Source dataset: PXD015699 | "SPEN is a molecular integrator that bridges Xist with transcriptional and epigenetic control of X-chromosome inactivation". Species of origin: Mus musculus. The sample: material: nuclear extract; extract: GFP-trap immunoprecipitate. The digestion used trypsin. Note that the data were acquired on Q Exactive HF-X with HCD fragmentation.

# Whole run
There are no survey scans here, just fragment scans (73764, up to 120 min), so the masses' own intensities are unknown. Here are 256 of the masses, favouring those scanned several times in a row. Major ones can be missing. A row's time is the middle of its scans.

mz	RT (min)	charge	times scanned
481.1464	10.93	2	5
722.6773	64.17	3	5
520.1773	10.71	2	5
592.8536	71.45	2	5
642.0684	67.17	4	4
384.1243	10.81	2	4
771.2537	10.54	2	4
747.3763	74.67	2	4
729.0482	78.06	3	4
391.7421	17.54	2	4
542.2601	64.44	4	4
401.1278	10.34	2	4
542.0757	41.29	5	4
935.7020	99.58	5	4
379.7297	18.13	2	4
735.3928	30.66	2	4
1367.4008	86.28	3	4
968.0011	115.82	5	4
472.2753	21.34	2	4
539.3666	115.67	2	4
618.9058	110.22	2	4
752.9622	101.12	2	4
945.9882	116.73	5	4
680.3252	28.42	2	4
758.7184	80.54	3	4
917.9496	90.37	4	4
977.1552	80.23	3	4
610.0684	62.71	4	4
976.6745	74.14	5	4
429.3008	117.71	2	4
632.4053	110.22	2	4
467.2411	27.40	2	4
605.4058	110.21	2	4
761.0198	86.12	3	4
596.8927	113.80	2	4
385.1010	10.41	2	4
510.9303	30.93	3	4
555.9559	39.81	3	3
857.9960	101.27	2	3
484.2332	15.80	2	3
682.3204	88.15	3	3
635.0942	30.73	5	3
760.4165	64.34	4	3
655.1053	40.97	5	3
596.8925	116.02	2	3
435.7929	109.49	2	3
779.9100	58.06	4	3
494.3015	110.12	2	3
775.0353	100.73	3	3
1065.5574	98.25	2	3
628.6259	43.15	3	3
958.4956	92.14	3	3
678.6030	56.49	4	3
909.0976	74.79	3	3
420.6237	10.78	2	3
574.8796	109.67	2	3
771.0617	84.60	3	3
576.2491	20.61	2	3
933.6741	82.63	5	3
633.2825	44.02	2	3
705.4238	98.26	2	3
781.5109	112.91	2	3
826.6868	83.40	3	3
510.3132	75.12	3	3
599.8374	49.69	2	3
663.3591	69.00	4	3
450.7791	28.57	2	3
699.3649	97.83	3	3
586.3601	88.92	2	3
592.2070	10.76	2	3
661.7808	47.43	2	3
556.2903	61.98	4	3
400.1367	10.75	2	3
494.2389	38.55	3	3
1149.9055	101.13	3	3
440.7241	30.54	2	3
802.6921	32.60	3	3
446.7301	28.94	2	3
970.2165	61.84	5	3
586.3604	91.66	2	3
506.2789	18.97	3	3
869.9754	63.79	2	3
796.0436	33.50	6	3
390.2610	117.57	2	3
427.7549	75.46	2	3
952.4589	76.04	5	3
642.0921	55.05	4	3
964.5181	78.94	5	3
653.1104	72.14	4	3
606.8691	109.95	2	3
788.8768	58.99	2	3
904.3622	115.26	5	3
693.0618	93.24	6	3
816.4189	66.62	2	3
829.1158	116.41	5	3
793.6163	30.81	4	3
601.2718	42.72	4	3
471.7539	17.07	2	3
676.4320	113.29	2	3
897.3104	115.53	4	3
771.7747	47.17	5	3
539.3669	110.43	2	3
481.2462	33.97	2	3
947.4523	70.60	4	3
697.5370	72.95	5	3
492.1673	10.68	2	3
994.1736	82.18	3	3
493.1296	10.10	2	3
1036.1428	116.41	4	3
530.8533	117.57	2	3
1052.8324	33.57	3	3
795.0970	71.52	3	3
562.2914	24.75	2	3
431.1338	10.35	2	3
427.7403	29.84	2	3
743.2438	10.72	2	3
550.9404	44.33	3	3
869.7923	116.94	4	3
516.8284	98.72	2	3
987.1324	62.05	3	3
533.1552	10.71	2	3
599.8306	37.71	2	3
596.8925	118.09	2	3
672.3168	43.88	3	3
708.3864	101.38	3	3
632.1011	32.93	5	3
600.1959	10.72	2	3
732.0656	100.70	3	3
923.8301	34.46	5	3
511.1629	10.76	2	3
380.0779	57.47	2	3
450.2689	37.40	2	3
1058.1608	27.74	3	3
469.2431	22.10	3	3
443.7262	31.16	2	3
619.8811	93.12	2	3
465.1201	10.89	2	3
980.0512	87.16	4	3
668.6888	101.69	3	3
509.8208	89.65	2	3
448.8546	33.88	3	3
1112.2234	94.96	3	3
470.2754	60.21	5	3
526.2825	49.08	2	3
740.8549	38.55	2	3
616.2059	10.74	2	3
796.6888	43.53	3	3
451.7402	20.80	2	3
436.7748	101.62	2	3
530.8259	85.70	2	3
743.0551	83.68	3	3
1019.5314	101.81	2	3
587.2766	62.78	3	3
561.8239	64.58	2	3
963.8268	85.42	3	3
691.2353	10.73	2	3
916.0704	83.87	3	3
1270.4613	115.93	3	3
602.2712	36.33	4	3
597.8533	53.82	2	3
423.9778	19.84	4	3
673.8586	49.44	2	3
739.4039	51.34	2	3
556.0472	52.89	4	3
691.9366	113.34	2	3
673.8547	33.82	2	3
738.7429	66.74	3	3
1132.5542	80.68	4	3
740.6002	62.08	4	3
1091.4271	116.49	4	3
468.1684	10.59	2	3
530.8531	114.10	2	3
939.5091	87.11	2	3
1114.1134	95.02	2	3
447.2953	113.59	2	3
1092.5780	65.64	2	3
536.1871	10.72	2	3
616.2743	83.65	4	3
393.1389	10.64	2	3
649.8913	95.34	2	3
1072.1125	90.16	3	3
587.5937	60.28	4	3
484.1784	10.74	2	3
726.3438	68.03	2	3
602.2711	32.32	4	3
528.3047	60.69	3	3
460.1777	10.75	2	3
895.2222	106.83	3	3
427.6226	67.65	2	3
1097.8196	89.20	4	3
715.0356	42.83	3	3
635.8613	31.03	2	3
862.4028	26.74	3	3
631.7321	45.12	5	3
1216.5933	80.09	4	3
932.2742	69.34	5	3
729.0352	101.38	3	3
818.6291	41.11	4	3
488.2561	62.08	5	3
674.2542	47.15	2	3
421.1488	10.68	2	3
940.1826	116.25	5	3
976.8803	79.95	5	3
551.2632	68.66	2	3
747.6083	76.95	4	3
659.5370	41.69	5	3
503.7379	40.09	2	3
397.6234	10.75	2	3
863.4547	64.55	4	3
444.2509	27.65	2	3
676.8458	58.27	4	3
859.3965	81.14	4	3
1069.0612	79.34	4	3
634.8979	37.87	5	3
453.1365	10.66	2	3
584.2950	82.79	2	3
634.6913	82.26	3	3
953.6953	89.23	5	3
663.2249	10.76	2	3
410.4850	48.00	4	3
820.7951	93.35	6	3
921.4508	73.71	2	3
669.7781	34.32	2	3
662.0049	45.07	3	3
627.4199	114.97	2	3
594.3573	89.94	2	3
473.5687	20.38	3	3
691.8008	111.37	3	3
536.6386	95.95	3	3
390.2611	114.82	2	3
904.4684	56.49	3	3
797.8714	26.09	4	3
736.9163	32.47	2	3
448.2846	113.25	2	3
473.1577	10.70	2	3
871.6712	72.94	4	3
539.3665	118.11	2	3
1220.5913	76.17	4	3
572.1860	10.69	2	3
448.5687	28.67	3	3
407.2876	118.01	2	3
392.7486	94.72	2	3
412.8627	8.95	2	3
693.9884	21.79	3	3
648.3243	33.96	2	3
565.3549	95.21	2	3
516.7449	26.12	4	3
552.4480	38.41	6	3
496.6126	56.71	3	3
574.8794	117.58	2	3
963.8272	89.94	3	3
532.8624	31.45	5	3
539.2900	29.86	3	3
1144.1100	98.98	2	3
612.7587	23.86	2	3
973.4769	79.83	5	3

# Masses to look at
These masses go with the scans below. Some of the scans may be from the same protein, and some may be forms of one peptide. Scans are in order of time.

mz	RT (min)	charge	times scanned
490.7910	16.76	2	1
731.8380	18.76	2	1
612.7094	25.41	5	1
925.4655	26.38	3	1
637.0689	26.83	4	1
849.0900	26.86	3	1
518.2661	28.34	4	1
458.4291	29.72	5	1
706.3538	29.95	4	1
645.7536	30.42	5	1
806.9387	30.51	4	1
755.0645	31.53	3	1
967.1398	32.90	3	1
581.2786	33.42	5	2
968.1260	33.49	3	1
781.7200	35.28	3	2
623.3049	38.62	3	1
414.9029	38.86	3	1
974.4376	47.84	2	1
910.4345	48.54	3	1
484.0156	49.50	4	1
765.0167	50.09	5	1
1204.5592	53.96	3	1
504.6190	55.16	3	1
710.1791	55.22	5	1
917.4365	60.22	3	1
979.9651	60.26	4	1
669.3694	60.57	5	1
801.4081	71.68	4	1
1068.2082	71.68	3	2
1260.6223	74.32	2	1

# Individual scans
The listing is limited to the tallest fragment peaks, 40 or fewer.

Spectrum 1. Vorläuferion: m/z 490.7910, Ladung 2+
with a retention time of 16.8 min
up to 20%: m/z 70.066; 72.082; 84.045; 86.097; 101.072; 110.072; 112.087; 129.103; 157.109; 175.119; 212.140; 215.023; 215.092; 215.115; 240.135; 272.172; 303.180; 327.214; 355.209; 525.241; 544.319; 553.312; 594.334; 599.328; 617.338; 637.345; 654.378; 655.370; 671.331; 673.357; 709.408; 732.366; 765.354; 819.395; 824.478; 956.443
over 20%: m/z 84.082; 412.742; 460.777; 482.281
Peak annotations: 175.119 -> y_1 +R | 272.172 -> y_2 +P | 654.378 -> y_5 +PER | 327.214 -> b_3 +VAR | 553.312 -> b_5 +PE | 709.408 -> b_6 +R | 355.209 -> b_6^2 | 157.109 -> y_1-18 | 637.345 -> y_5-17 | 482.281 -> prec-17^2 | 70.066 -> imm. P | 72.082 -> imm. V | 84.045 -> imm. E-18 | 112.087 -> imm. R-17
Leading candidate: VARPERPR - 0.90
Source protein: Nuclear receptor corepressor 2 (Ncor2, Q9WU42)

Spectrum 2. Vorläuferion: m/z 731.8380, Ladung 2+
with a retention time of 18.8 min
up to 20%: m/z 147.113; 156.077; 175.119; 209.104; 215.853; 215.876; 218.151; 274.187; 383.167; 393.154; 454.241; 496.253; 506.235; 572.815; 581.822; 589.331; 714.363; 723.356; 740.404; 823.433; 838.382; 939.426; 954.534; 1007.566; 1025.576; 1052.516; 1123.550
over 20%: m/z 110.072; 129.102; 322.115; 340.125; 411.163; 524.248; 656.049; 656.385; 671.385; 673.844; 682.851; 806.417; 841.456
Peak annotations: 147.113 -> y_1 +K | 218.151 -> y_2 +A | 671.385 -> y_8 | 838.382 -> y_9 +S(+79.97) | 939.426 -> y_10 +T | 1052.516 -> y_11 +L | 1123.550 -> y_12 +A | 340.125 -> b_3 +SDH | 411.163 -> b_4 +A | 524.248 -> b_5 +L | 129.102 -> y_1-18 | 740.404 -> y_9-98 | 841.456 -> y_10-98 | 954.534 -> y_11-98 | 1025.576 -> y_12-98 | 581.822 -> y_13-98^2 | 322.115 -> b_3-18 | 393.154 -> b_4-18 | 506.235 -> b_5-18 | 383.167 -> a_4 | 496.253 -> a_5 | 682.851 -> prec-98^2 | 209.104 -> internal-HA | 454.241 -> internal-PGGGGK | 110.072 -> imm. H
Leading candidate: SDHALTS(+79.97)PGGGGKAK - 0.99
Source protein: Nuclear receptor corepressor 2 (Ncor2, Q9WU42)

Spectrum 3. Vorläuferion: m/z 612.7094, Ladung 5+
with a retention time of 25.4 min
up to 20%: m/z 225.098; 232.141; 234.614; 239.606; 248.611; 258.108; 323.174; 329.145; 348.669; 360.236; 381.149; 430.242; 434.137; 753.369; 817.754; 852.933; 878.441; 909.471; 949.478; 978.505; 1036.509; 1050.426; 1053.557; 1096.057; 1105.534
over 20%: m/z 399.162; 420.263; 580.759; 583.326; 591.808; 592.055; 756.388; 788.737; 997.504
Peak annotations: 753.369 -> y_13^2 | 852.933 -> y_15^2 +AK | 909.471 -> y_16^2 +L | 756.388 -> y_21^3 | 788.737 -> y_22^3 +P | 817.754 -> y_23^3 +S | 225.098 -> b_2 +HS | 399.162 -> b_4 +SS | 248.611 -> b_5^2 +P | 348.669 -> b_7^2 +LS | 1105.534 -> b_12 | 381.149 -> b_4-18 | 239.606 -> b_5-18^2 | 997.504 -> b_21-18^2
Leading candidate: HSSSPLSPGGPTHLAKPTATSSSERERER - 0.90
Source protein: Nuclear receptor corepressor 2 (Ncor2, Q9WU42)

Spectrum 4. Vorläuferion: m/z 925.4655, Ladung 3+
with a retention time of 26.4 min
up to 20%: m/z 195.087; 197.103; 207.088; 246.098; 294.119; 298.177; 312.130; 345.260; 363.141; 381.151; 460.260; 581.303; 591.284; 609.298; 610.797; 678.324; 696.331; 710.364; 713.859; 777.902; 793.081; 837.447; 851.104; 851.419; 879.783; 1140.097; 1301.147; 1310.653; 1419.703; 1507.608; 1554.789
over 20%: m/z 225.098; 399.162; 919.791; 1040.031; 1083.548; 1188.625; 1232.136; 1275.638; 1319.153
Compared with scan 3, the neutral mass is about 285.14 Da lighter. Recurring here: scan 3's b_2 and b_4. Moved by the same mass, divided by the ion's charge: scan 3's y_13^2 to 610.797 (y_11^2 here), y_15^2 to 710.364 (y_13^2 here).
Peak annotations: 460.260 -> y_3 +RER | 610.797 -> y_11^2 | 1419.703 -> y_13 +AK | 710.364 -> y_13^2 | 1040.031 -> y_20^2 | 1083.548 -> y_21^2 +S | 1140.097 -> y_22^2 +L | 1188.625 -> y_23^2 +P | 1232.136 -> y_24^2 +S | 1275.638 -> y_25^2 +S | 1319.153 -> y_26^2 +S | 879.783 -> y_26^3 | 225.098 -> b_2 +HS | 312.130 -> b_3 +S | 399.162 -> b_4 +S | 609.298 -> b_6 +PL | 696.331 -> b_7 +S | 713.859 -> b_15^2 | 1554.789 -> b_16 +K | 777.902 -> b_16^2 | 1310.653 -> y_26-17^2 | 207.088 -> b_2-18 | 294.119 -> b_3-18 | 381.151 -> b_4-18 | 591.284 -> b_6-18 | 678.324 -> b_7-18 | 197.103 -> a_2 | 581.303 -> a_6 | 919.791 -> prec-17^3 | 298.177 -> internal-SPL
Leading candidate: HSSSPLSPGGPTHLAKPTATSSSERER - 0.90
Source protein: Nuclear receptor corepressor 2 (Ncor2, Q9WU42)

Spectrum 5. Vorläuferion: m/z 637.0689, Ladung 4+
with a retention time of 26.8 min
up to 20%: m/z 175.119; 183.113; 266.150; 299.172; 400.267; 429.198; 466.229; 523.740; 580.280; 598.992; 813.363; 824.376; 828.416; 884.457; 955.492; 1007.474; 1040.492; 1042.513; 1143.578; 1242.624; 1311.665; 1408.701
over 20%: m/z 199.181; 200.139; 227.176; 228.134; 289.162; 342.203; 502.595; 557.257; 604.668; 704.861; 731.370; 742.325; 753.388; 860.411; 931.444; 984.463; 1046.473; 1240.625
Peak annotations: 884.457 -> y_7 | 955.492 -> y_8 +A | 1143.578 -> y_10 +TS | 1240.625 -> y_11 +P | 1311.665 -> y_12 +A | 1408.701 -> y_13 +P | 704.861 -> y_13^2 | 753.388 -> y_14^2 +P | 502.595 -> y_14^3 | 228.134 -> b_2 +NL | 299.172 -> b_3 +A | 828.416 -> b_8 | 1040.492 -> b_10 +PD | 200.139 -> a_2 | 266.150 -> internal-PPA
Leading candidate: NLAPHHASPDPPAPTSASDLHREK - 0.90
Source protein: Nuclear receptor corepressor 2 (Ncor2, Q9WU42)

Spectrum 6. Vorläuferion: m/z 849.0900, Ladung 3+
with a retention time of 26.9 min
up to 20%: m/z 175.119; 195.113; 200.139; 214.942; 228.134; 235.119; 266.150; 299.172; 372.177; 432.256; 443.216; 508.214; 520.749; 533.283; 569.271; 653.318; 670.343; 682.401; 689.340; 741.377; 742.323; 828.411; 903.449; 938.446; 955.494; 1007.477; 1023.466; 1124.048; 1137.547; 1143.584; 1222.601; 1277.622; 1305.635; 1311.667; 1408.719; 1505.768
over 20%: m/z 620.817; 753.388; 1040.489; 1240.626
The same neutral mass as scan 5, in a different charge state and at about the same time. Recurring here: that scan's b_8, b_10, y_8, y_10, y_11, y_12, y_13 and y_14^2.
Peak annotations: 432.256 -> y_3 +REK | 682.401 -> y_5 +LH | 955.494 -> y_8 +ASD | 1143.584 -> y_10 +TS | 1240.626 -> y_11 +P | 620.817 -> y_11^2 | 1311.667 -> y_12 +A | 1408.719 -> y_13 +P | 1505.768 -> y_14 +P | 753.388 -> y_14^2 | 1124.048 -> y_21^2 | 228.134 -> b_2 +NL | 299.172 -> b_3 +A | 533.283 -> b_5 +PH | 670.343 -> b_6 +H | 741.377 -> b_7 +A | 828.411 -> b_8 +S | 1040.489 -> b_10 +PD | 520.749 -> b_10^2 | 1137.547 -> b_11 +P | 569.271 -> b_11^2 | 1305.635 -> b_13 +PA | 653.318 -> b_13^2 | 1023.466 -> b_10-17 | 200.139 -> a_2 | 195.113 -> internal-PP | 235.119 -> internal-PH | 266.150 -> internal-PPA | 372.177 -> internal-PHH | 443.216 -> internal-APHH
Leading candidate: NLAPHHASPDPPAPTSASDLHREK - 0.99
Source protein: Nuclear receptor corepressor 2 (Ncor2, Q9WU42)

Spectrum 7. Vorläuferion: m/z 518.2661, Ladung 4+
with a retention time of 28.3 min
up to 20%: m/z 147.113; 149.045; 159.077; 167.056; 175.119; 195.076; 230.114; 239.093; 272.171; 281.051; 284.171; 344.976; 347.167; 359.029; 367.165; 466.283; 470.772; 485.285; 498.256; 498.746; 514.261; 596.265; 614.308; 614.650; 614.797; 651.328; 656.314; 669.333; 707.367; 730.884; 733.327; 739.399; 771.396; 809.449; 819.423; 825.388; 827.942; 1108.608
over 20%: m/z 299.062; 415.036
Peak annotations: 147.113 -> y_1 +K | 596.265 -> y_5 | 733.327 -> y_6 +H | 367.165 -> y_6^2 | 707.367 -> y_12^2 | 771.396 -> y_13^2 +Q | 827.942 -> y_14^2 +L | 614.308 -> y_16^3 +DA | 230.114 -> b_2 +TQ | 669.333 -> y_6-64 | 739.399 -> y_13-64^2 | 819.423 -> y_14-17^2
Leading candidate: TQDALQQRPSVLHNTSM(+15.99)K - 0.90
Source protein: Nuclear receptor corepressor 2 (Ncor2, Q9WU42)

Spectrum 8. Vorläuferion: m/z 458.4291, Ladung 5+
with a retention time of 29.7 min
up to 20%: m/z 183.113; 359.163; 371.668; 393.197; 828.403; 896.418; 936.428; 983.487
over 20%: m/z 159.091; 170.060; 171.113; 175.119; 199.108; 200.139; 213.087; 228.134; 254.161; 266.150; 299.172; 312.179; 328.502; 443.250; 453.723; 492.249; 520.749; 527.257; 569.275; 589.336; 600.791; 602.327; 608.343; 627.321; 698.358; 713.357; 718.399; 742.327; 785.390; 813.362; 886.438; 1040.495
Relative to scan 5, the neutral mass is about 257.14 Da lighter. Recurring here: that scan's b_2, b_3 and b_10. Moved by the same mass: that scan's y_7 to 627.321 (y_5 here), y_8 to 698.358 (y_6 here), y_10 to 886.438 (y_8 here), y_11 to 983.487 (y_9 here).
Peak annotations: 175.119 -> y_1 +R | 312.179 -> y_2 +H | 627.321 -> y_5 +SDL | 698.358 -> y_6 +A | 785.390 -> y_7 +S | 393.197 -> y_7^2 | 886.438 -> y_8 +T | 983.487 -> y_9 +P | 492.249 -> y_9^2 | 328.502 -> y_9^3 | 228.134 -> b_2 +NL | 299.172 -> b_3 +A | 1040.495 -> b_10 | 520.749 -> b_10^2 | 569.275 -> b_11^2 +P | 200.139 -> a_2 | 171.113 -> internal-PT-28 | 199.108 -> internal-PT | 213.087 -> internal-PD | 266.150 -> internal-PPA
Leading candidate: NLAPHHASPDPPAPTSASDLHR - 0.99
Source protein: Nuclear receptor corepressor 2 (Ncor2, Q9WU42)

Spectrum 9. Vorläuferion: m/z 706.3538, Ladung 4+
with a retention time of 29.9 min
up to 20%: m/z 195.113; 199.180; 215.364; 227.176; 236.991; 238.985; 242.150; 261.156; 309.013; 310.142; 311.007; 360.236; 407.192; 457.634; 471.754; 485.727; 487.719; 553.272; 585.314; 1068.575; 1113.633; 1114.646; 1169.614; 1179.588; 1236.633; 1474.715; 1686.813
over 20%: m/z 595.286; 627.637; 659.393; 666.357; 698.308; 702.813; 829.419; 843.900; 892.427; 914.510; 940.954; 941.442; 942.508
Peak annotations: 261.156 -> y_3 +GGK | 1179.588 -> y_12 | 1474.715 -> y_15 +HGT | 843.900 -> y_17^2 +PD | 892.427 -> y_18^2 +P | 595.286 -> y_18^3 | 940.954 -> y_19^2 +P | 627.637 -> y_19^3 | 553.272 -> b_5 | 666.357 -> b_6 +L | 829.419 -> b_7 +Y | 942.508 -> b_8 +L | 471.754 -> b_8^2 | 914.510 -> a_8 | 195.113 -> internal-PP | 310.142 -> internal-PPD | 407.192 -> internal-PPPD
Leading candidate: RPPSDLYLPPPDHGTPARGSPHSEGGK - 0.90
Source protein: Nuclear receptor corepressor 2 (Ncor2, Q9WU42)

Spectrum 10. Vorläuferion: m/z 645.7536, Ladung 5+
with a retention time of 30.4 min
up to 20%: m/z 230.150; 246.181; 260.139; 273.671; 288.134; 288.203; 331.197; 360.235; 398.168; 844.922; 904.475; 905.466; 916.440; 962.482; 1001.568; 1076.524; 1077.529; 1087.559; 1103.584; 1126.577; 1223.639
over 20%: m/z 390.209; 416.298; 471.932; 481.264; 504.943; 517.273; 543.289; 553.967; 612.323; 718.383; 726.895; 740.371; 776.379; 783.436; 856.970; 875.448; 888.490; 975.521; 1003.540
Peak annotations: 331.197 -> y_3 +PSK | 1126.577 -> y_11 | 1223.639 -> y_12 +P | 612.323 -> y_12^2 | 726.895 -> y_14^2 +TK | 783.436 -> y_15^2 +L | 856.970 -> y_16^2 +F | 481.264 -> b_13^3 | 504.943 -> b_14^3 +A | 553.967 -> b_15^3 +F | 718.383 -> y_14-17^2
Leading candidate: VARPERPRVDAGHAFLTKPPAREPASSPSK - 0.60
Source protein: Nuclear receptor corepressor 2 (Ncor2, Q9WU42), if the peptide is right

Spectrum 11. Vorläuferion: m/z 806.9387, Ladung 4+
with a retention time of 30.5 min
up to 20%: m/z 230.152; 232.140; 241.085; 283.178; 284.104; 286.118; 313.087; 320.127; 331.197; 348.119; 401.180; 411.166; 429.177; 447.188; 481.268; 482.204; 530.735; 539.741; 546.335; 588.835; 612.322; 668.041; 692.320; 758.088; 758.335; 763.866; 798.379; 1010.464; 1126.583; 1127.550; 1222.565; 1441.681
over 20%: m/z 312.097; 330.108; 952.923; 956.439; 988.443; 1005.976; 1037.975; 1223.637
Peak annotations: 331.197 -> y_3 +PSK | 1126.583 -> y_11 | 1223.637 -> y_12 +P | 612.322 -> y_12^2 | 588.835 -> b_10^2 | 481.268 -> b_13^3 +AGH | 668.041 -> b_18^3
Leading candidate: VARPERPRVDAGHAFLTKPPAREPASSPSK - 0.60
Source protein: Nuclear receptor corepressor 2 (Ncor2, Q9WU42), if the peptide is right

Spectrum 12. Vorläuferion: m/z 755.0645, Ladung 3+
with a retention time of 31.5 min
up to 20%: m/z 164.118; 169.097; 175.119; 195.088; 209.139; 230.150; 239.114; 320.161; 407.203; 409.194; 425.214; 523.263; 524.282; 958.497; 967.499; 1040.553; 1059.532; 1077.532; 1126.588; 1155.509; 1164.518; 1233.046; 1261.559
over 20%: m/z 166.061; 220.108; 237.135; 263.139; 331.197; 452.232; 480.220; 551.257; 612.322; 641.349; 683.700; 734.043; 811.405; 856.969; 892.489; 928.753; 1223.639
Peak annotations: 331.197 -> y_3 +PSK | 958.497 -> y_9 | 1126.588 -> y_11 +PA | 1223.639 -> y_12 +P | 612.322 -> y_12^2 | 856.969 -> y_16^2 | 892.489 -> y_17^2 +A | 683.700 -> y_20^3 +AGH | 480.220 -> b_5 | 551.257 -> b_6 +A | 811.405 -> b_8 +FL | 1040.553 -> b_10 +TK | 523.263 -> a_6
Leading candidate: VDAGHAFLTKPPAREPASSPSK - 0.90
Source protein: Nuclear receptor corepressor 2 (Ncor2, Q9WU42)

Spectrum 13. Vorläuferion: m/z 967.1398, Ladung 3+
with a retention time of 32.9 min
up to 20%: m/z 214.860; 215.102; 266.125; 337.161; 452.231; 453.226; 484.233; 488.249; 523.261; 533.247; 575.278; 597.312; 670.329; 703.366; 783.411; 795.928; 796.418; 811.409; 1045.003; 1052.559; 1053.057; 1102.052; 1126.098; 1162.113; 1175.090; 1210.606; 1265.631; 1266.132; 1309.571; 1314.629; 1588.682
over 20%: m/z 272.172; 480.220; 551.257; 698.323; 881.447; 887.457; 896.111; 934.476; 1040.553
Against scan 12, the neutral mass is about 636.23 Da heavier. Shared peaks include scan 12's b_5, b_6, b_8 and b_10. Shifted by that mass, divided by the ion's charge: scan 12's y_16^2 to 1175.090 (y_21^2 here), y_17^2 to 1210.606 (y_22^2 here).
Peak annotations: 272.172 -> y_2 +PR | 488.249 -> y_4 +SE | 575.278 -> y_5 +S | 703.366 -> y_6 +K | 887.457 -> y_8 +PS | 1309.571 -> y_12 | 1045.003 -> y_19^2 | 1175.090 -> y_21^2 +FL | 1210.606 -> y_22^2 +A | 215.102 -> b_2 +VD | 480.220 -> b_5 +AGH | 551.257 -> b_6 +A | 698.323 -> b_7 +F | 811.409 -> b_8 +L | 1040.553 -> b_10 +TK | 795.928 -> b_15^2 | 1314.629 -> b_25^2 | 881.447 -> y_17-98^2 | 1052.559 -> y_20-98^2 | 1126.098 -> y_21-98^2 | 533.247 -> b_6-18 | 1265.631 -> b_25-98^2 | 523.261 -> a_6 | 670.329 -> a_7 | 783.411 -> a_8 | 934.476 -> prec-98^3 | 266.125 -> internal-AGH | 337.161 -> internal-AGHA | 1053.057 -> y_20-98^2 13C | 1266.132 -> b_25-98^2 13C
Leading candidate: VDAGHAFLTKPPAREPASS(+79.97)PSKSSEPR - 0.80; else VDAGHAFLTKPPAREPAS(+79.97)SPSKSSEPR - 0.05
Source protein: Nuclear receptor corepressor 2 (Ncor2, Q9WU42)

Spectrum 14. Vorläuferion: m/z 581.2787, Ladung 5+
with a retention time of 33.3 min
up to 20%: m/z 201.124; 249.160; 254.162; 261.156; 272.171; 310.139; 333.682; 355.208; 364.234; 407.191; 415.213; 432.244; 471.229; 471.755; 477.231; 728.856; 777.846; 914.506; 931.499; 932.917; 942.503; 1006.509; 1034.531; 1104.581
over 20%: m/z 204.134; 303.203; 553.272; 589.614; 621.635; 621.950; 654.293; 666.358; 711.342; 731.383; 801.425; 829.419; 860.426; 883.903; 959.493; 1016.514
Compared with scan 9, the neutral mass is about 79.97 Da heavier. The peaks in common include scan 9's b_5, b_6, b_7, b_8, b_8^2 and y_3. Moved by the same mass, divided by the ion's charge: that scan's y_19^3 to 654.293.
Peak annotations: 204.134 -> y_2 +GK | 261.156 -> y_3 +G | 477.231 -> y_5 +SE | 711.342 -> y_7 +PH | 777.846 -> y_15^2 | 654.293 -> y_19^3 | 254.162 -> b_2 +RP | 553.272 -> b_5 +PSD | 666.358 -> b_6 +L | 333.682 -> b_6^2 | 829.419 -> b_7 +Y | 415.213 -> b_7^2 | 942.503 -> b_8 +L | 471.755 -> b_8^2 | 728.856 -> y_15-98^2 | 801.425 -> a_7 | 914.506 -> a_8 | 310.139 -> internal-PPD | 407.191 -> internal-PPPD
Leading candidate: RPPSDLYLPPPDHGTPARGS(+79.97)PHSEGGK - 0.75; else RPPSDLYLPPPDHGT(+79.97)PARGSPHSEGGK - 0.10
Source protein: Nuclear receptor corepressor 2 (Ncor2, Q9WU42)

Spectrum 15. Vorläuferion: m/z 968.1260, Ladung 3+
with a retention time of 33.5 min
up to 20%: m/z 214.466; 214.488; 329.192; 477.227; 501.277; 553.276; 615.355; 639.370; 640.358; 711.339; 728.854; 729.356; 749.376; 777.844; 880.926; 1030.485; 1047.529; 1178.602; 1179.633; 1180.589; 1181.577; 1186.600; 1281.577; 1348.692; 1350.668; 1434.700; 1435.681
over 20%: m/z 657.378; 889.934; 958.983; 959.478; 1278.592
Peak annotations: 477.227 -> y_5 | 711.339 -> y_7 +PH | 777.844 -> y_15^2 | 553.276 -> b_5 | 1348.692 -> b_12 | 728.854 -> y_15-98^2 | 1047.529 -> b_20-98^2 | 729.356 -> y_15-98^2 13C
Leading candidate: RPPSDLYLPPPDHGTPARGS(+79.97)PHSEGGK - 0.40; else RPPSDLYLPPPDHGT(+79.97)PARGSPHSEGGK - 0.10
Source protein: Nuclear receptor corepressor 2 (Ncor2, Q9WU42), if the peptide is right

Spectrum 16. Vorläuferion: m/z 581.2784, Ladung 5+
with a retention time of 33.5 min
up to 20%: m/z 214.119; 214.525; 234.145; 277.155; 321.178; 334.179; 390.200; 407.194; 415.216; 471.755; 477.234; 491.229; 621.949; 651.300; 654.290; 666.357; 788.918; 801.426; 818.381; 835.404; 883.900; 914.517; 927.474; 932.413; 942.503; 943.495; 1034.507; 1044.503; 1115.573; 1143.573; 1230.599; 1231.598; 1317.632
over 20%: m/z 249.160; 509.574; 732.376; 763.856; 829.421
Relative to scan 9, this peptide measures about 79.97 Da heavier. Recurring here: that scan's b_6, b_7, b_8 and b_8^2. Shifted by that mass, divided by the ion's charge: that scan's y_17^2 to 883.900, y_18^2 to 932.413, y_18^3 to 621.949, y_19^3 to 654.290.
Peak annotations: 390.200 -> y_4 | 477.234 -> y_5 +S | 883.900 -> y_17^2 | 932.413 -> y_18^2 +P | 621.949 -> y_18^3 | 654.290 -> y_19^3 +P | 666.357 -> b_6 | 829.421 -> b_7 +Y | 415.216 -> b_7^2 | 942.503 -> b_8 +L | 471.755 -> b_8^2 | 801.426 -> a_7 | 914.517 -> a_8
Leading candidate: RPPSDLYLPPPDHGTPARGS(+79.97)PHSEGGK - 0.75; else RPPSDLYLPPPDHGT(+79.97)PARGSPHSEGGK - 0.10
Source protein: Nuclear receptor corepressor 2 (Ncor2, Q9WU42)

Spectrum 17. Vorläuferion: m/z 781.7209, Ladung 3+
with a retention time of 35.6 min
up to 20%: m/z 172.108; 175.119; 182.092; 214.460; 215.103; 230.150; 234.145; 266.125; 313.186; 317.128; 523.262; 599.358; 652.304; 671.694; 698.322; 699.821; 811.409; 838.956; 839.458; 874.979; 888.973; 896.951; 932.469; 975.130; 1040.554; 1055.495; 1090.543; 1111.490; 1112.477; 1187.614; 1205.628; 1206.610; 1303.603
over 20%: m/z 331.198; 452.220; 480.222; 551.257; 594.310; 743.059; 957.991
Relative to scan 12, the neutral mass is about 79.97 Da heavier. Shared peaks include scan 12's b_5, b_6, b_8, b_10 and y_3. Shifted by that mass, divided by the ion's charge: scan 12's y_12 to 1303.603, y_12^2 to 652.304, y_16^2 to 896.951, y_17^2 to 932.469.
Peak annotations: 234.145 -> y_2 +SK | 331.198 -> y_3 +P | 1303.603 -> y_12 | 652.304 -> y_12^2 | 896.951 -> y_16^2 | 932.469 -> y_17^2 +A | 215.103 -> b_2 +VD | 480.222 -> b_5 +AGH | 551.257 -> b_6 +A | 698.322 -> b_7 +F | 811.409 -> b_8 +L | 1040.554 -> b_10 +TK | 313.186 -> y_3-18 | 1205.628 -> y_12-98 | 957.991 -> b_19-98^2 | 523.262 -> a_6 | 266.125 -> internal-AGH
Leading candidate: VDAGHAFLTKPPAREPASS(+79.97)PSK - 0.80; else VDAGHAFLTKPPAREPAS(+79.97)SPSK - 0.10
Source protein: Nuclear receptor corepressor 2 (Ncor2, Q9WU42)

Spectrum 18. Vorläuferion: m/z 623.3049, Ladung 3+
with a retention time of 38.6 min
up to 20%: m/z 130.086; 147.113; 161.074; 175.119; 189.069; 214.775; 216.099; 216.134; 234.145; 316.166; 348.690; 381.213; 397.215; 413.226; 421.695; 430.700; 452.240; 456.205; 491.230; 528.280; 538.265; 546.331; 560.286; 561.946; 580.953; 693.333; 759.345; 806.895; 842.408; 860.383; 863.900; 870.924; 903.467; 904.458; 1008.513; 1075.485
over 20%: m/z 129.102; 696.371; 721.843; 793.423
Peak annotations: 147.113 -> y_1 +K | 234.145 -> y_2 +S | 381.213 -> y_3 +F | 528.280 -> y_4 +F | 696.371 -> y_6 +PA | 348.690 -> y_6^2 | 793.423 -> y_7 +P | 397.215 -> y_7^2 | 1008.513 -> y_9 +SQ | 189.069 -> b_2 +MG | 491.230 -> b_5 +SKS | 759.345 -> b_8 +PGN | 430.700 -> b_9^2 +T | 1075.485 -> b_11 +SQ | 129.102 -> y_1-18 | 130.086 -> y_1-17 | 216.134 -> y_2-18 | 903.467 -> y_8-18 | 904.458 -> y_8-17 | 452.240 -> y_8-18^2 | 421.695 -> b_9-18^2 | 161.074 -> a_2 | 216.099 -> internal-NT | 316.166 -> internal-PAF | 560.286 -> internal-PPAFF
Leading candidate: MGSKSPGNTSQPPAFFSK - 0.99
Source protein: Nuclear receptor corepressor 2 (Ncor2, Q9WU42)

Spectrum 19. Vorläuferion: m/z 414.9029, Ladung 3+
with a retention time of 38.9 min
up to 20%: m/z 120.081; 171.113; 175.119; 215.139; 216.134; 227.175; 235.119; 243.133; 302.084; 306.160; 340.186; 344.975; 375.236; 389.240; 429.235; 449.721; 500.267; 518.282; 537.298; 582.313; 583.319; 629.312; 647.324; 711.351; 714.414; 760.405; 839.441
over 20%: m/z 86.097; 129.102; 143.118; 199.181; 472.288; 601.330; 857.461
Peak annotations: 389.240 -> y_3 +LEK | 518.282 -> y_4 +E | 647.324 -> y_5 +E | 760.405 -> y_6 +L | 857.461 -> y_7 +P | 429.235 -> y_7^2 | 171.113 -> b_2 +GL | 129.102 -> y_1-18 | 500.267 -> y_4-18 | 629.312 -> y_5-18 | 143.118 -> a_2 | 215.139 -> internal-LE-28 | 216.134 -> internal-SK | 243.133 -> internal-LE | 340.186 -> internal-PLE | 582.313 -> internal-PLEEL | 711.351 -> internal-PLEELE | 86.097 -> imm. L/I
Leading candidate: GLSKPLEELEK - 0.99
Source protein: Nuclear receptor corepressor 2 (Ncor2, Q9WU42)

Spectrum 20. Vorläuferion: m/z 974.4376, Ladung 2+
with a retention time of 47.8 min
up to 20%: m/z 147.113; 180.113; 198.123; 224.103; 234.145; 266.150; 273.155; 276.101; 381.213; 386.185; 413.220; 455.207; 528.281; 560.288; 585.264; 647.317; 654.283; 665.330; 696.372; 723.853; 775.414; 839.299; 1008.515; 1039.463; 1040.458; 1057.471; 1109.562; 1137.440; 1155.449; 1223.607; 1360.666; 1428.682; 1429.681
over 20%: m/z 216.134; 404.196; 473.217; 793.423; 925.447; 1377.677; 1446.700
Compared with scan 18, this peptide measures about 79.97 Da heavier. Shared peaks include scan 18's y_1, y_2, y_3, y_4, y_6, y_7 and y_9. Moved by the same mass: that scan's b_11 to 1155.449.
Peak annotations: 147.113 -> y_1 +K | 234.145 -> y_2 +S | 381.213 -> y_3 +F | 528.281 -> y_4 +F | 696.372 -> y_6 +PA | 793.423 -> y_7 +P | 1008.515 -> y_9 +SQ | 1109.562 -> y_10 +T | 1223.607 -> y_11 +N | 1377.677 -> y_13 +PG | 276.101 -> b_3 +MGS | 404.196 -> b_4 +K | 1155.449 -> b_11 | 216.134 -> y_2-18 | 775.414 -> y_7-18 | 1446.700 -> y_14-98 | 723.853 -> y_14-98^2 | 386.185 -> b_4-18 | 473.217 -> b_5-98 | 1057.471 -> b_11-98 | 1137.440 -> b_11-18 | 925.447 -> prec-98^2 | 266.150 -> internal-PPA | 273.155 -> internal-GSK | 413.220 -> internal-PPAF | 560.288 -> internal-PPAFF | 585.264 -> internal-PGNTSQ | 647.317 -> internal-PPAFFS
Leading candidate: MGSKS(+79.97)PGNTSQPPAFFSK - 0.99
Source protein: Nuclear receptor corepressor 2 (Ncor2, Q9WU42)

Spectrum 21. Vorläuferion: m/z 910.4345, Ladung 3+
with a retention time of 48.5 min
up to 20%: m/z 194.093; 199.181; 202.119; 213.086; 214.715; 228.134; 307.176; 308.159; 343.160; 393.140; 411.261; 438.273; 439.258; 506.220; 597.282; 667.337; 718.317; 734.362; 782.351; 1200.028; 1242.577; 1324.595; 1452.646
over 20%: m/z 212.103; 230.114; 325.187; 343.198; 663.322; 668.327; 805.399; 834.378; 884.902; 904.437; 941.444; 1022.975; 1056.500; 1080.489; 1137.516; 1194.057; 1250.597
Peak annotations: 663.322 -> y_6 | 734.362 -> y_7 +A | 805.399 -> y_8 +A | 1056.500 -> y_10 +HN | 597.282 -> y_11^2 +H | 1324.595 -> y_12 +M | 1452.646 -> y_13 +Q | 834.378 -> y_15^2 +SQ | 884.902 -> y_16^2 +T | 941.444 -> y_17^2 +I | 1022.975 -> y_18^2 +Y | 1080.489 -> y_19^2 +D | 1137.516 -> y_20^2 +N | 1194.057 -> y_21^2 +I | 1250.597 -> y_22^2 +I | 230.114 -> b_2 +QT | 343.198 -> b_3 +I | 718.317 -> y_13-17^2 | 782.351 -> y_14-17^2 | 212.103 -> b_2-18 | 213.086 -> b_2-17 | 325.187 -> b_3-18 | 438.273 -> b_4-18 | 439.258 -> b_4-17 | 667.337 -> b_6-18 | 668.327 -> b_6-17 | 202.119 -> a_2 | 904.437 -> prec-18^3 | 228.134 -> internal-IN | 343.160 -> internal-IND | 393.140 -> internal-NDY
Leading candidate: QTIINDYITSQQMHHNAASAMAQR - 0.99
Source protein: Nuclear receptor corepressor 2 (Ncor2, Q9WU42)

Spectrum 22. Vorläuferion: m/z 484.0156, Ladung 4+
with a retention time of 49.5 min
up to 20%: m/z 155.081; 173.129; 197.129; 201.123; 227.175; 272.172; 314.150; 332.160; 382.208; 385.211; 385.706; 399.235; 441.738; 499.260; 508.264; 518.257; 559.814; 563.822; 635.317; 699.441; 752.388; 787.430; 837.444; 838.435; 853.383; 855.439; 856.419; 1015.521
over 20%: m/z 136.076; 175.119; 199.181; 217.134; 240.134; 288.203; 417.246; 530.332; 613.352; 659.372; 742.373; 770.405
Peak annotations: 175.119 -> y_1 +R | 288.203 -> y_2 +L | 417.246 -> y_3 +E | 530.332 -> y_4 +L | 659.372 -> y_5 +E | 787.430 -> y_6 +Q | 399.235 -> y_3-18 | 770.405 -> y_6-17 | 385.211 -> y_6-18^2 | 385.706 -> y_6-17^2 | 240.134 -> b_2-18 | 1015.521 -> b_9-18 | 508.264 -> b_9-18^2 | 173.129 -> internal-SI-28 | 201.123 -> internal-SI | 314.150 -> internal-PFS-18 | 332.160 -> internal-PFS
Leading candidate: EKTQSKPFSIQELELR - 0.90
Source protein: Nuclear receptor corepressor 2 (Ncor2, Q9WU42)

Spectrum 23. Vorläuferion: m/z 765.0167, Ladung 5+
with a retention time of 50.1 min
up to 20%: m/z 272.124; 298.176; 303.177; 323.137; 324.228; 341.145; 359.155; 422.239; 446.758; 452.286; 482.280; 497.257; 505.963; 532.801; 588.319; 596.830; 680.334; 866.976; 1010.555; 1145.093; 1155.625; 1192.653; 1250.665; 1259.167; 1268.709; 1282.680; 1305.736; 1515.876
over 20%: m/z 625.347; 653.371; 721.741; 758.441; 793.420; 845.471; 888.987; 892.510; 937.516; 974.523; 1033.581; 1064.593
Peak annotations: 303.177 -> y_2 +QR | 497.257 -> y_4 +GH | 625.347 -> y_5 +K | 892.510 -> y_8 +PGI | 446.758 -> y_8^2 | 298.176 -> y_8^3 | 482.280 -> y_9^2 +A | 1064.593 -> y_10 +T | 532.801 -> y_10^2 | 1192.653 -> y_11 +Q | 596.830 -> y_11^2 | 1305.736 -> y_12 +L | 653.371 -> y_12^2 | 1515.876 -> y_14 +PL | 758.441 -> y_14^2 | 505.963 -> y_14^3 | 845.471 -> y_16^2 +SS | 888.987 -> y_17^2 +S | 937.516 -> y_18^2 +P | 680.334 -> b_7 | 793.420 -> b_8 +L | 866.976 -> b_16^2 | 974.523 -> b_18^2 +SQ | 588.319 -> y_11-17^2 | 1145.093 -> b_22-17^2 | 272.124 -> internal-AEA | 324.228 -> internal-PLL | 359.155 -> internal-SAEA | 452.286 -> internal-PLLQ
Leading candidate: LSAEAAHLPHLRPLPESQPSSSPLLQTAPGIKGHQR - 0.90
Source protein: Nuclear receptor corepressor 2 (Ncor2, Q9WU42)

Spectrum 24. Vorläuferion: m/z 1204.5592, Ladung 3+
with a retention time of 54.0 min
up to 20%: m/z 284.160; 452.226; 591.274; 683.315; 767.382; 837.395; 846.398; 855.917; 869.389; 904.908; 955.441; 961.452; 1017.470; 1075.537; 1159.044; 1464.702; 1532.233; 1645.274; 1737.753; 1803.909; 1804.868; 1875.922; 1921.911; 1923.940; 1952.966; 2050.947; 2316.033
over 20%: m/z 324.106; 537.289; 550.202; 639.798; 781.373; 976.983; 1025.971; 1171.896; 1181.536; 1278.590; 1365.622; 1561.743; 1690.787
Peak annotations: 537.289 -> y_5 | 767.382 -> y_7 +TE | 955.441 -> y_9 +GM | 1181.536 -> y_11 +PE | 591.274 -> y_11^2 | 1278.590 -> y_12 +P | 639.798 -> y_12^2 | 1365.622 -> y_13 +S | 683.315 -> y_13^2 | 1464.702 -> y_14 +V | 1561.743 -> y_15 +P | 781.373 -> y_15^2 | 1690.787 -> y_16 +E | 324.106 -> b_2 +RS(+79.97) | 550.202 -> b_4 +PE | 869.389 -> b_16^2 | 904.908 -> b_17^2 +A | 961.452 -> b_18^2 +I | 2050.947 -> b_19 +E | 1025.971 -> b_19^2 | 452.226 -> b_4-98 | 855.917 -> b_17-98^2 | 1952.966 -> b_19-98 | 976.983 -> b_19-98^2 | 1159.044 -> b_22-17^2 | 1171.896 -> prec-98^3 | 284.160 -> internal-PVS
Leading candidate: RS(+79.97)PEPSKTSVLGSSEDAIEPVSPPEGMTEPGHAR - 0.90
Source protein: Nuclear receptor corepressor 2 (Ncor2, Q9WU42)

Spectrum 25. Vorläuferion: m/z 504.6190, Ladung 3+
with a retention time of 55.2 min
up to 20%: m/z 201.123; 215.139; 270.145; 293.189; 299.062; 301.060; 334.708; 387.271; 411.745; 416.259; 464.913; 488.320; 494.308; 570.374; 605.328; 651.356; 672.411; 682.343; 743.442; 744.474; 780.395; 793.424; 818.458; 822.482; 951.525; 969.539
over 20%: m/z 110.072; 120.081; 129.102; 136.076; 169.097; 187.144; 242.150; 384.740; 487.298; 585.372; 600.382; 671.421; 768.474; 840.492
Peak annotations: 387.271 -> y_3 +VLR | 488.320 -> y_4 +T | 585.372 -> y_5 +P | 293.189 -> y_5^2 | 743.442 -> y_7 +GT | 840.492 -> y_8 +P | 969.539 -> y_9 +E | 334.708 -> y_6-18^2 | 822.482 -> y_8-18 | 411.745 -> y_8-18^2 | 951.525 -> y_9-18 | 129.102 -> a_2
Leading candidate: GVVTSVEPGTPTVLR - 0.90
Source protein: Nuclear receptor corepressor 2 (Ncor2, Q9WU42)
Probable co-eluting peptide: GALPALALQR, 2+, precursor 505.31. Ions: 242.150 -> b_3 | 416.259 -> y_3 | 487.298 -> y_4 | 600.382 -> y_5 | 671.421 -> y_6 | 768.474 -> y_7

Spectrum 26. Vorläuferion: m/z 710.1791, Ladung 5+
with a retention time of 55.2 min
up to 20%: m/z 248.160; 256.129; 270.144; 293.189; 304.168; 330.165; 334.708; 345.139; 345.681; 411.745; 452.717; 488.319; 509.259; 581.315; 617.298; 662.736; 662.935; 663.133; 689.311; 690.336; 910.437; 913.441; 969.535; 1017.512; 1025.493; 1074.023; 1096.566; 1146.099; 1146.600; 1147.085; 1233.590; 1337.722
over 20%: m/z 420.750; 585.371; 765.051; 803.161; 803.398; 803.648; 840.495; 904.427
Compared with scan 25, this peptide measures about 2035.02 Da heavier. The peaks in common include that scan's y_4, y_5, y_5^2, y_8 and y_9.
Peak annotations: 488.319 -> y_4 | 585.371 -> y_5 +P | 293.189 -> y_5^2 | 840.495 -> y_8 +PGT | 420.750 -> y_8^2 | 969.535 -> y_9 +E | 345.139 -> b_3 +TQD | 1337.722 -> b_12 | 1096.566 -> b_20^2 | 1146.099 -> b_21^2 +V | 334.708 -> y_6-18^2 | 411.745 -> y_8-18^2 | 256.129 -> internal-PGT | 1146.600 -> b_21^2 13C
Leading candidate: TQDALQQRPSVLHNTSMKGVVTSVEPGTPTVLR - 0.90
Source protein: Nuclear receptor corepressor 2 (Ncor2, Q9WU42)

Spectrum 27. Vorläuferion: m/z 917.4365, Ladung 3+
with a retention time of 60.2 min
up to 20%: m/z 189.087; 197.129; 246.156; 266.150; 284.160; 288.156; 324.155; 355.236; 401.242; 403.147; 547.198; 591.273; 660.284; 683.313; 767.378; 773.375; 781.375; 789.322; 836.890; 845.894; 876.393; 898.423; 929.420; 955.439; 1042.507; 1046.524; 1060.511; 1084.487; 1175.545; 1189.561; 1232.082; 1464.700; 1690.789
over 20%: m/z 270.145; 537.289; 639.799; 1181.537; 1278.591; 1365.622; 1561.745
Relative to scan 24, the neutral mass is about 861.37 Da lighter. Shared peaks include scan 24's y_12, y_12^2, y_13, y_13^2, y_14, y_15, y_15^2 and y_16. Shifted by that mass: that scan's b_19 to 1189.561 (b_12 here).
Peak annotations: 246.156 -> y_2 +AR | 537.289 -> y_5 +PGH | 767.378 -> y_7 +TE | 898.423 -> y_8 +M | 955.439 -> y_9 +G | 1084.487 -> y_10 +E | 1181.537 -> y_11 +P | 591.273 -> y_11^2 | 1278.591 -> y_12 +P | 639.799 -> y_12^2 | 1365.622 -> y_13 +S | 683.313 -> y_13^2 | 1464.700 -> y_14 +V | 1561.745 -> y_15 +P | 781.375 -> y_15^2 | 1690.789 -> y_16 +E | 845.894 -> y_16^2 | 1175.545 -> y_23^2 | 1232.082 -> y_24^2 +L | 189.087 -> b_2 +TS | 288.156 -> b_3 +V | 401.242 -> b_4 +L | 876.393 -> b_9 | 1060.511 -> b_11 +AI | 1189.561 -> b_12 +E | 836.890 -> y_16-18^2 | 270.145 -> b_3-18 | 929.420 -> b_10-18 | 1042.507 -> b_11-18 | 197.129 -> internal-PV | 266.150 -> internal-PVS-18 | 284.160 -> internal-PVS | 324.155 -> internal-PPE | 403.147 -> internal-SEDA
Leading candidate: TSVLGSSEDAIEPVSPPEGMTEPGHAR - 0.99
Source protein: Nuclear receptor corepressor 2 (Ncor2, Q9WU42)

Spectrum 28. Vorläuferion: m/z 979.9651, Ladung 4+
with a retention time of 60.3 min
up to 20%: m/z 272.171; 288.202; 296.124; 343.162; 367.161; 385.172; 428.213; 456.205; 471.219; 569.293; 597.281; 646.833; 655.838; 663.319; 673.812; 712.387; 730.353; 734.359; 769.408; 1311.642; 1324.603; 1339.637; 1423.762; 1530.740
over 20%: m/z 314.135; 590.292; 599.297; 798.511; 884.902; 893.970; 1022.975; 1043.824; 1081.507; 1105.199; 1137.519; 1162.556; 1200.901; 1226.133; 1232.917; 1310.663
Compared with scan 21, this peptide measures about 1187.55 Da heavier. Recurring here: that scan's y_6, y_7, y_11^2, y_12, y_16^2, y_18^2 and y_20^2. Moved by the same mass: scan 21's b_3 to 1530.740 (b_14 here).
Peak annotations: 663.319 -> y_6 | 734.359 -> y_7 +A | 597.281 -> y_11^2 | 1324.603 -> y_12 +M | 884.902 -> y_16^2 | 1022.975 -> y_18^2 +YI | 1137.519 -> y_20^2 +ND | 1232.917 -> y_33^3 | 1530.740 -> b_14 | 296.124 -> internal-PDT-18 | 314.135 -> internal-PDT | 343.162 -> internal-IND | 385.172 -> internal-PDTA | 428.213 -> internal-ALEN | 456.205 -> internal-PDTAA | 569.293 -> internal-PDTAAL
Leading candidate: GYPDTAALENRQTIINDYITSQQMHHNAASAMAQR - 0.90
Source protein: Nuclear receptor corepressor 2 (Ncor2, Q9WU42)

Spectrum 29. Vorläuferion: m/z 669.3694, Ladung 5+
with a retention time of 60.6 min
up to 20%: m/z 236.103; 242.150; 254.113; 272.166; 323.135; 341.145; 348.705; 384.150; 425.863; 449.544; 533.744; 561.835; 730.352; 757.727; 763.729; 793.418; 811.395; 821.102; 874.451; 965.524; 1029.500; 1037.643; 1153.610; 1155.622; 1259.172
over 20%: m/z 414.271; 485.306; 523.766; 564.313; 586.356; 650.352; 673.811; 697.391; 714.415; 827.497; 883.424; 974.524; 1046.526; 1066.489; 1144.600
Against scan 23, this peptide measures about 478.24 Da lighter. Recurring here: that scan's b_8 and b_18^2. Moved by the same mass: that scan's y_8 to 414.271 (y_4 here), y_10 to 586.356 (y_6 here), y_11 to 714.415 (y_7 here), y_12 to 827.497 (y_8 here), y_14 to 1037.643 (y_10 here).
Peak annotations: 414.271 -> y_4 | 485.306 -> y_5 +A | 586.356 -> y_6 +T | 714.415 -> y_7 +Q | 827.497 -> y_8 +L | 1037.643 -> y_10 +PL | 272.166 -> b_3 +LSA | 793.418 -> b_8 | 697.391 -> b_13^2 | 974.524 -> b_18^2 | 1153.610 -> b_22^2 | 348.705 -> y_7-18^2 | 965.524 -> b_18-18^2 | 1144.600 -> b_22-18^2 | 242.150 -> internal-LQ
Leading candidate: LSAEAAHLPHLRPLPESQPSSSPLLQTAPGIK - 0.90
Source protein: Nuclear receptor corepressor 2 (Ncor2, Q9WU42)

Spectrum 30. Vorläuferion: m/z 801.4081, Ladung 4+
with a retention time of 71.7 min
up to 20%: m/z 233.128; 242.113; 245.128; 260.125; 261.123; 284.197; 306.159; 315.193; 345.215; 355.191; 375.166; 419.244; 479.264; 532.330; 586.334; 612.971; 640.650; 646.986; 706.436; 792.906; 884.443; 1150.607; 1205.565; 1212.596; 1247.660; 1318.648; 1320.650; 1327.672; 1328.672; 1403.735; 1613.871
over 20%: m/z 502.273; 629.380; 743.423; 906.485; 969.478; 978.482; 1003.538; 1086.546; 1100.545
Peak annotations: 306.159 -> y_2 +MR | 419.244 -> y_3 +I | 532.330 -> y_4 +L | 629.380 -> y_5 +P | 315.193 -> y_5^2 | 743.423 -> y_6 +N | 906.485 -> y_7 +Y | 1003.538 -> y_8 +P | 502.273 -> y_8^2 | 1150.607 -> y_9 +F | 1247.660 -> y_10 +P | 1212.596 -> b_10 | 884.443 -> b_16^2 | 978.482 -> b_18^2 +ST | 1100.545 -> b_20^2 +PF | 969.478 -> b_18-18^2 | 284.197 -> a_3 | 233.128 -> internal-PY-28 | 245.128 -> internal-PF | 261.123 -> internal-PY | 375.166 -> internal-PYN
Leading candidate: TPLTNRVWEDRPSSAGSTPFPYNPLIMR - 0.90
Source protein: Nuclear receptor corepressor 2 (Ncor2, Q9WU42)

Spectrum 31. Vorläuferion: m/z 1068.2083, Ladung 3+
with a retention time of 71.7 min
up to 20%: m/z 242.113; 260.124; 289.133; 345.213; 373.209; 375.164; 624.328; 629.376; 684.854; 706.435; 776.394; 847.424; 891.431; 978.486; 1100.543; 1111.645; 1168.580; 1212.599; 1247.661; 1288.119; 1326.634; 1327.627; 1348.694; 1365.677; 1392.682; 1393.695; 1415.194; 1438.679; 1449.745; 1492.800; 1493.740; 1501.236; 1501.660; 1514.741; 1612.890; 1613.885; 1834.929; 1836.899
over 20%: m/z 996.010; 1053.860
Same neutral mass as scan 30, in a different charge state and at about the same time. Shared peaks include that scan's b_10, b_18^2, b_20^2, y_5 and y_10.
Peak annotations: 629.376 -> y_5 | 1247.661 -> y_10 | 624.328 -> y_10^2 | 1348.694 -> y_11 +T | 1834.929 -> y_17 | 996.010 -> y_18^2 +R | 1212.599 -> b_10 | 684.854 -> b_11^2 +R | 978.486 -> b_18^2 | 1100.543 -> b_20^2 +PF | 1392.682 -> b_25^2 | 1514.741 -> b_27^2 +IM | 289.133 -> y_2-17 | 1493.740 -> y_26-18^2 | 847.424 -> b_15-17^2 | 1836.899 -> b_17-18 | 1327.627 -> b_24-17^2 | 375.164 -> internal-PYN
Leading candidate: TPLTNRVWEDRPSSAGSTPFPYNPLIMR - 0.90
Source protein: Nuclear receptor corepressor 2 (Ncor2, Q9WU42)

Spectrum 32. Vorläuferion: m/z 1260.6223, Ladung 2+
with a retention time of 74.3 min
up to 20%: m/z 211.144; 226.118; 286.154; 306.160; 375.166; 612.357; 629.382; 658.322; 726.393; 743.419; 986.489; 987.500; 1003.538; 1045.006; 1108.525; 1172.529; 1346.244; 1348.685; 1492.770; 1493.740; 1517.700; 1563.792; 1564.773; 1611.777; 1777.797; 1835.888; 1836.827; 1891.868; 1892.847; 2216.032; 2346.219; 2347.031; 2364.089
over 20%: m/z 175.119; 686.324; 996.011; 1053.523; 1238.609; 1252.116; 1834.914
Relative to scan 31, this peptide measures about 682.37 Da lighter. Recurring here: scan 31's y_5, y_17 and y_18^2.
Peak annotations: 175.119 -> y_1 +R | 306.160 -> y_2 +M | 629.382 -> y_5 +PLI | 743.419 -> y_6 +N | 1003.538 -> y_8 +PY | 1492.770 -> y_13 | 1563.792 -> y_14 +A | 1834.914 -> y_17 +PSS | 996.011 -> y_18^2 +R | 1053.523 -> y_19^2 +D | 286.154 -> b_2 +VW | 686.324 -> b_5 +EDR | 1172.529 -> b_11 | 1517.700 -> b_14 +TPF | 1777.797 -> b_16 +PY | 1891.868 -> b_17 +N | 612.357 -> y_5-17 | 726.393 -> y_6-17 | 987.500 -> y_18-17^2 | 1045.006 -> y_19-17^2 | 1252.116 -> prec-17^2 | 211.144 -> internal-PL | 375.166 -> internal-PYN
Leading candidate: VWEDRPSSAGSTPFPYNPLIMR - 0.99
Source protein: Nuclear receptor corepressor 2 (Ncor2, Q9WU42)

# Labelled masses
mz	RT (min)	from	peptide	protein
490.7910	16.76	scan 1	VARPERPR	Ncor2
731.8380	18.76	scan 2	SDHALTS(+79.97)PGGGGKAK	Ncor2
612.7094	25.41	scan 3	HSSSPLSPGGPTHLAKPTATSSSERERER	Ncor2
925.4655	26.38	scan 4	HSSSPLSPGGPTHLAKPTATSSSERER	Ncor2
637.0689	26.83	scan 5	NLAPHHASPDPPAPTSASDLHREK	Ncor2
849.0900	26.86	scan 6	NLAPHHASPDPPAPTSASDLHREK	Ncor2
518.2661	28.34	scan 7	TQDALQQRPSVLHNTSM(+15.99)K	Ncor2
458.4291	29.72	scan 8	NLAPHHASPDPPAPTSASDLHR	Ncor2
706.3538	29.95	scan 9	RPPSDLYLPPPDHGTPARGSPHSEGGK	Ncor2
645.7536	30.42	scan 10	VARPERPRVDAGHAFLTKPPAREPASSPSK (uncertain)	Ncor2, if the peptide is right
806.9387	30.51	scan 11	VARPERPRVDAGHAFLTKPPAREPASSPSK (uncertain)	Ncor2, if the peptide is right
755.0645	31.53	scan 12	VDAGHAFLTKPPAREPASSPSK	Ncor2
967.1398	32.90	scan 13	VDAGHAFLTKPPAREPASS(+79.97)PSKSSEPR (site uncertain)	Ncor2
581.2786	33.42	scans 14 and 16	RPPSDLYLPPPDHGTPARGS(+79.97)PHSEGGK (site uncertain)	Ncor2
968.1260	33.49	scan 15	RPPSDLYLPPPDHGTPARGS(+79.97)PHSEGGK (only a guess)	Ncor2, if the peptide is right
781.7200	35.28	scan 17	VDAGHAFLTKPPAREPASS(+79.97)PSK (site uncertain)	Ncor2
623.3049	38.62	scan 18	MGSKSPGNTSQPPAFFSK	Ncor2
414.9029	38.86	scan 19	GLSKPLEELEK	Ncor2
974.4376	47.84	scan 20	MGSKS(+79.97)PGNTSQPPAFFSK	Ncor2
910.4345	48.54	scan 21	QTIINDYITSQQMHHNAASAMAQR	Ncor2
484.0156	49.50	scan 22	EKTQSKPFSIQELELR	Ncor2
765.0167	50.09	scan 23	LSAEAAHLPHLRPLPESQPSSSPLLQTAPGIKGHQR	Ncor2
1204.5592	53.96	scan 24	RS(+79.97)PEPSKTSVLGSSEDAIEPVSPPEGMTEPGHAR	Ncor2
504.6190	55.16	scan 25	GVVTSVEPGTPTVLR	Ncor2
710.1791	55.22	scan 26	TQDALQQRPSVLHNTSMKGVVTSVEPGTPTVLR	Ncor2
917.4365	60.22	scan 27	TSVLGSSEDAIEPVSPPEGMTEPGHAR	Ncor2
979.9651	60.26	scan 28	GYPDTAALENRQTIINDYITSQQMHHNAASAMAQR	Ncor2
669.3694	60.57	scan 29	LSAEAAHLPHLRPLPESQPSSSPLLQTAPGIK	Ncor2
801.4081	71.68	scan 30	TPLTNRVWEDRPSSAGSTPFPYNPLIMR	Ncor2
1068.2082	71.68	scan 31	TPLTNRVWEDRPSSAGSTPFPYNPLIMR	Ncor2
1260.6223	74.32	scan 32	VWEDRPSSAGSTPFPYNPLIMR	Ncor2

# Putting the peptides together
- Scans 1, 2, 3, 4, 5, 6, 7, 8, 9, 12, 13, 14, 16, 17, 18, 19, 20, 21, 22, 23, 24, 25, 26, 27, 28, 29, 30, 31 and 32: 23 peptides of Nuclear receptor corepressor 2 (Ncor2, Q9WU42). These scans cover residues 1643-1677, 1743-1771, 1822-1854, 1903-1937, 1956-1993, 2024-2034, 2051-2086, 2133-2193, 2211-2228, 2345-2359 and 2398-2425 of its 2472 residues. Scans 10, 11 and 15 may belong here too.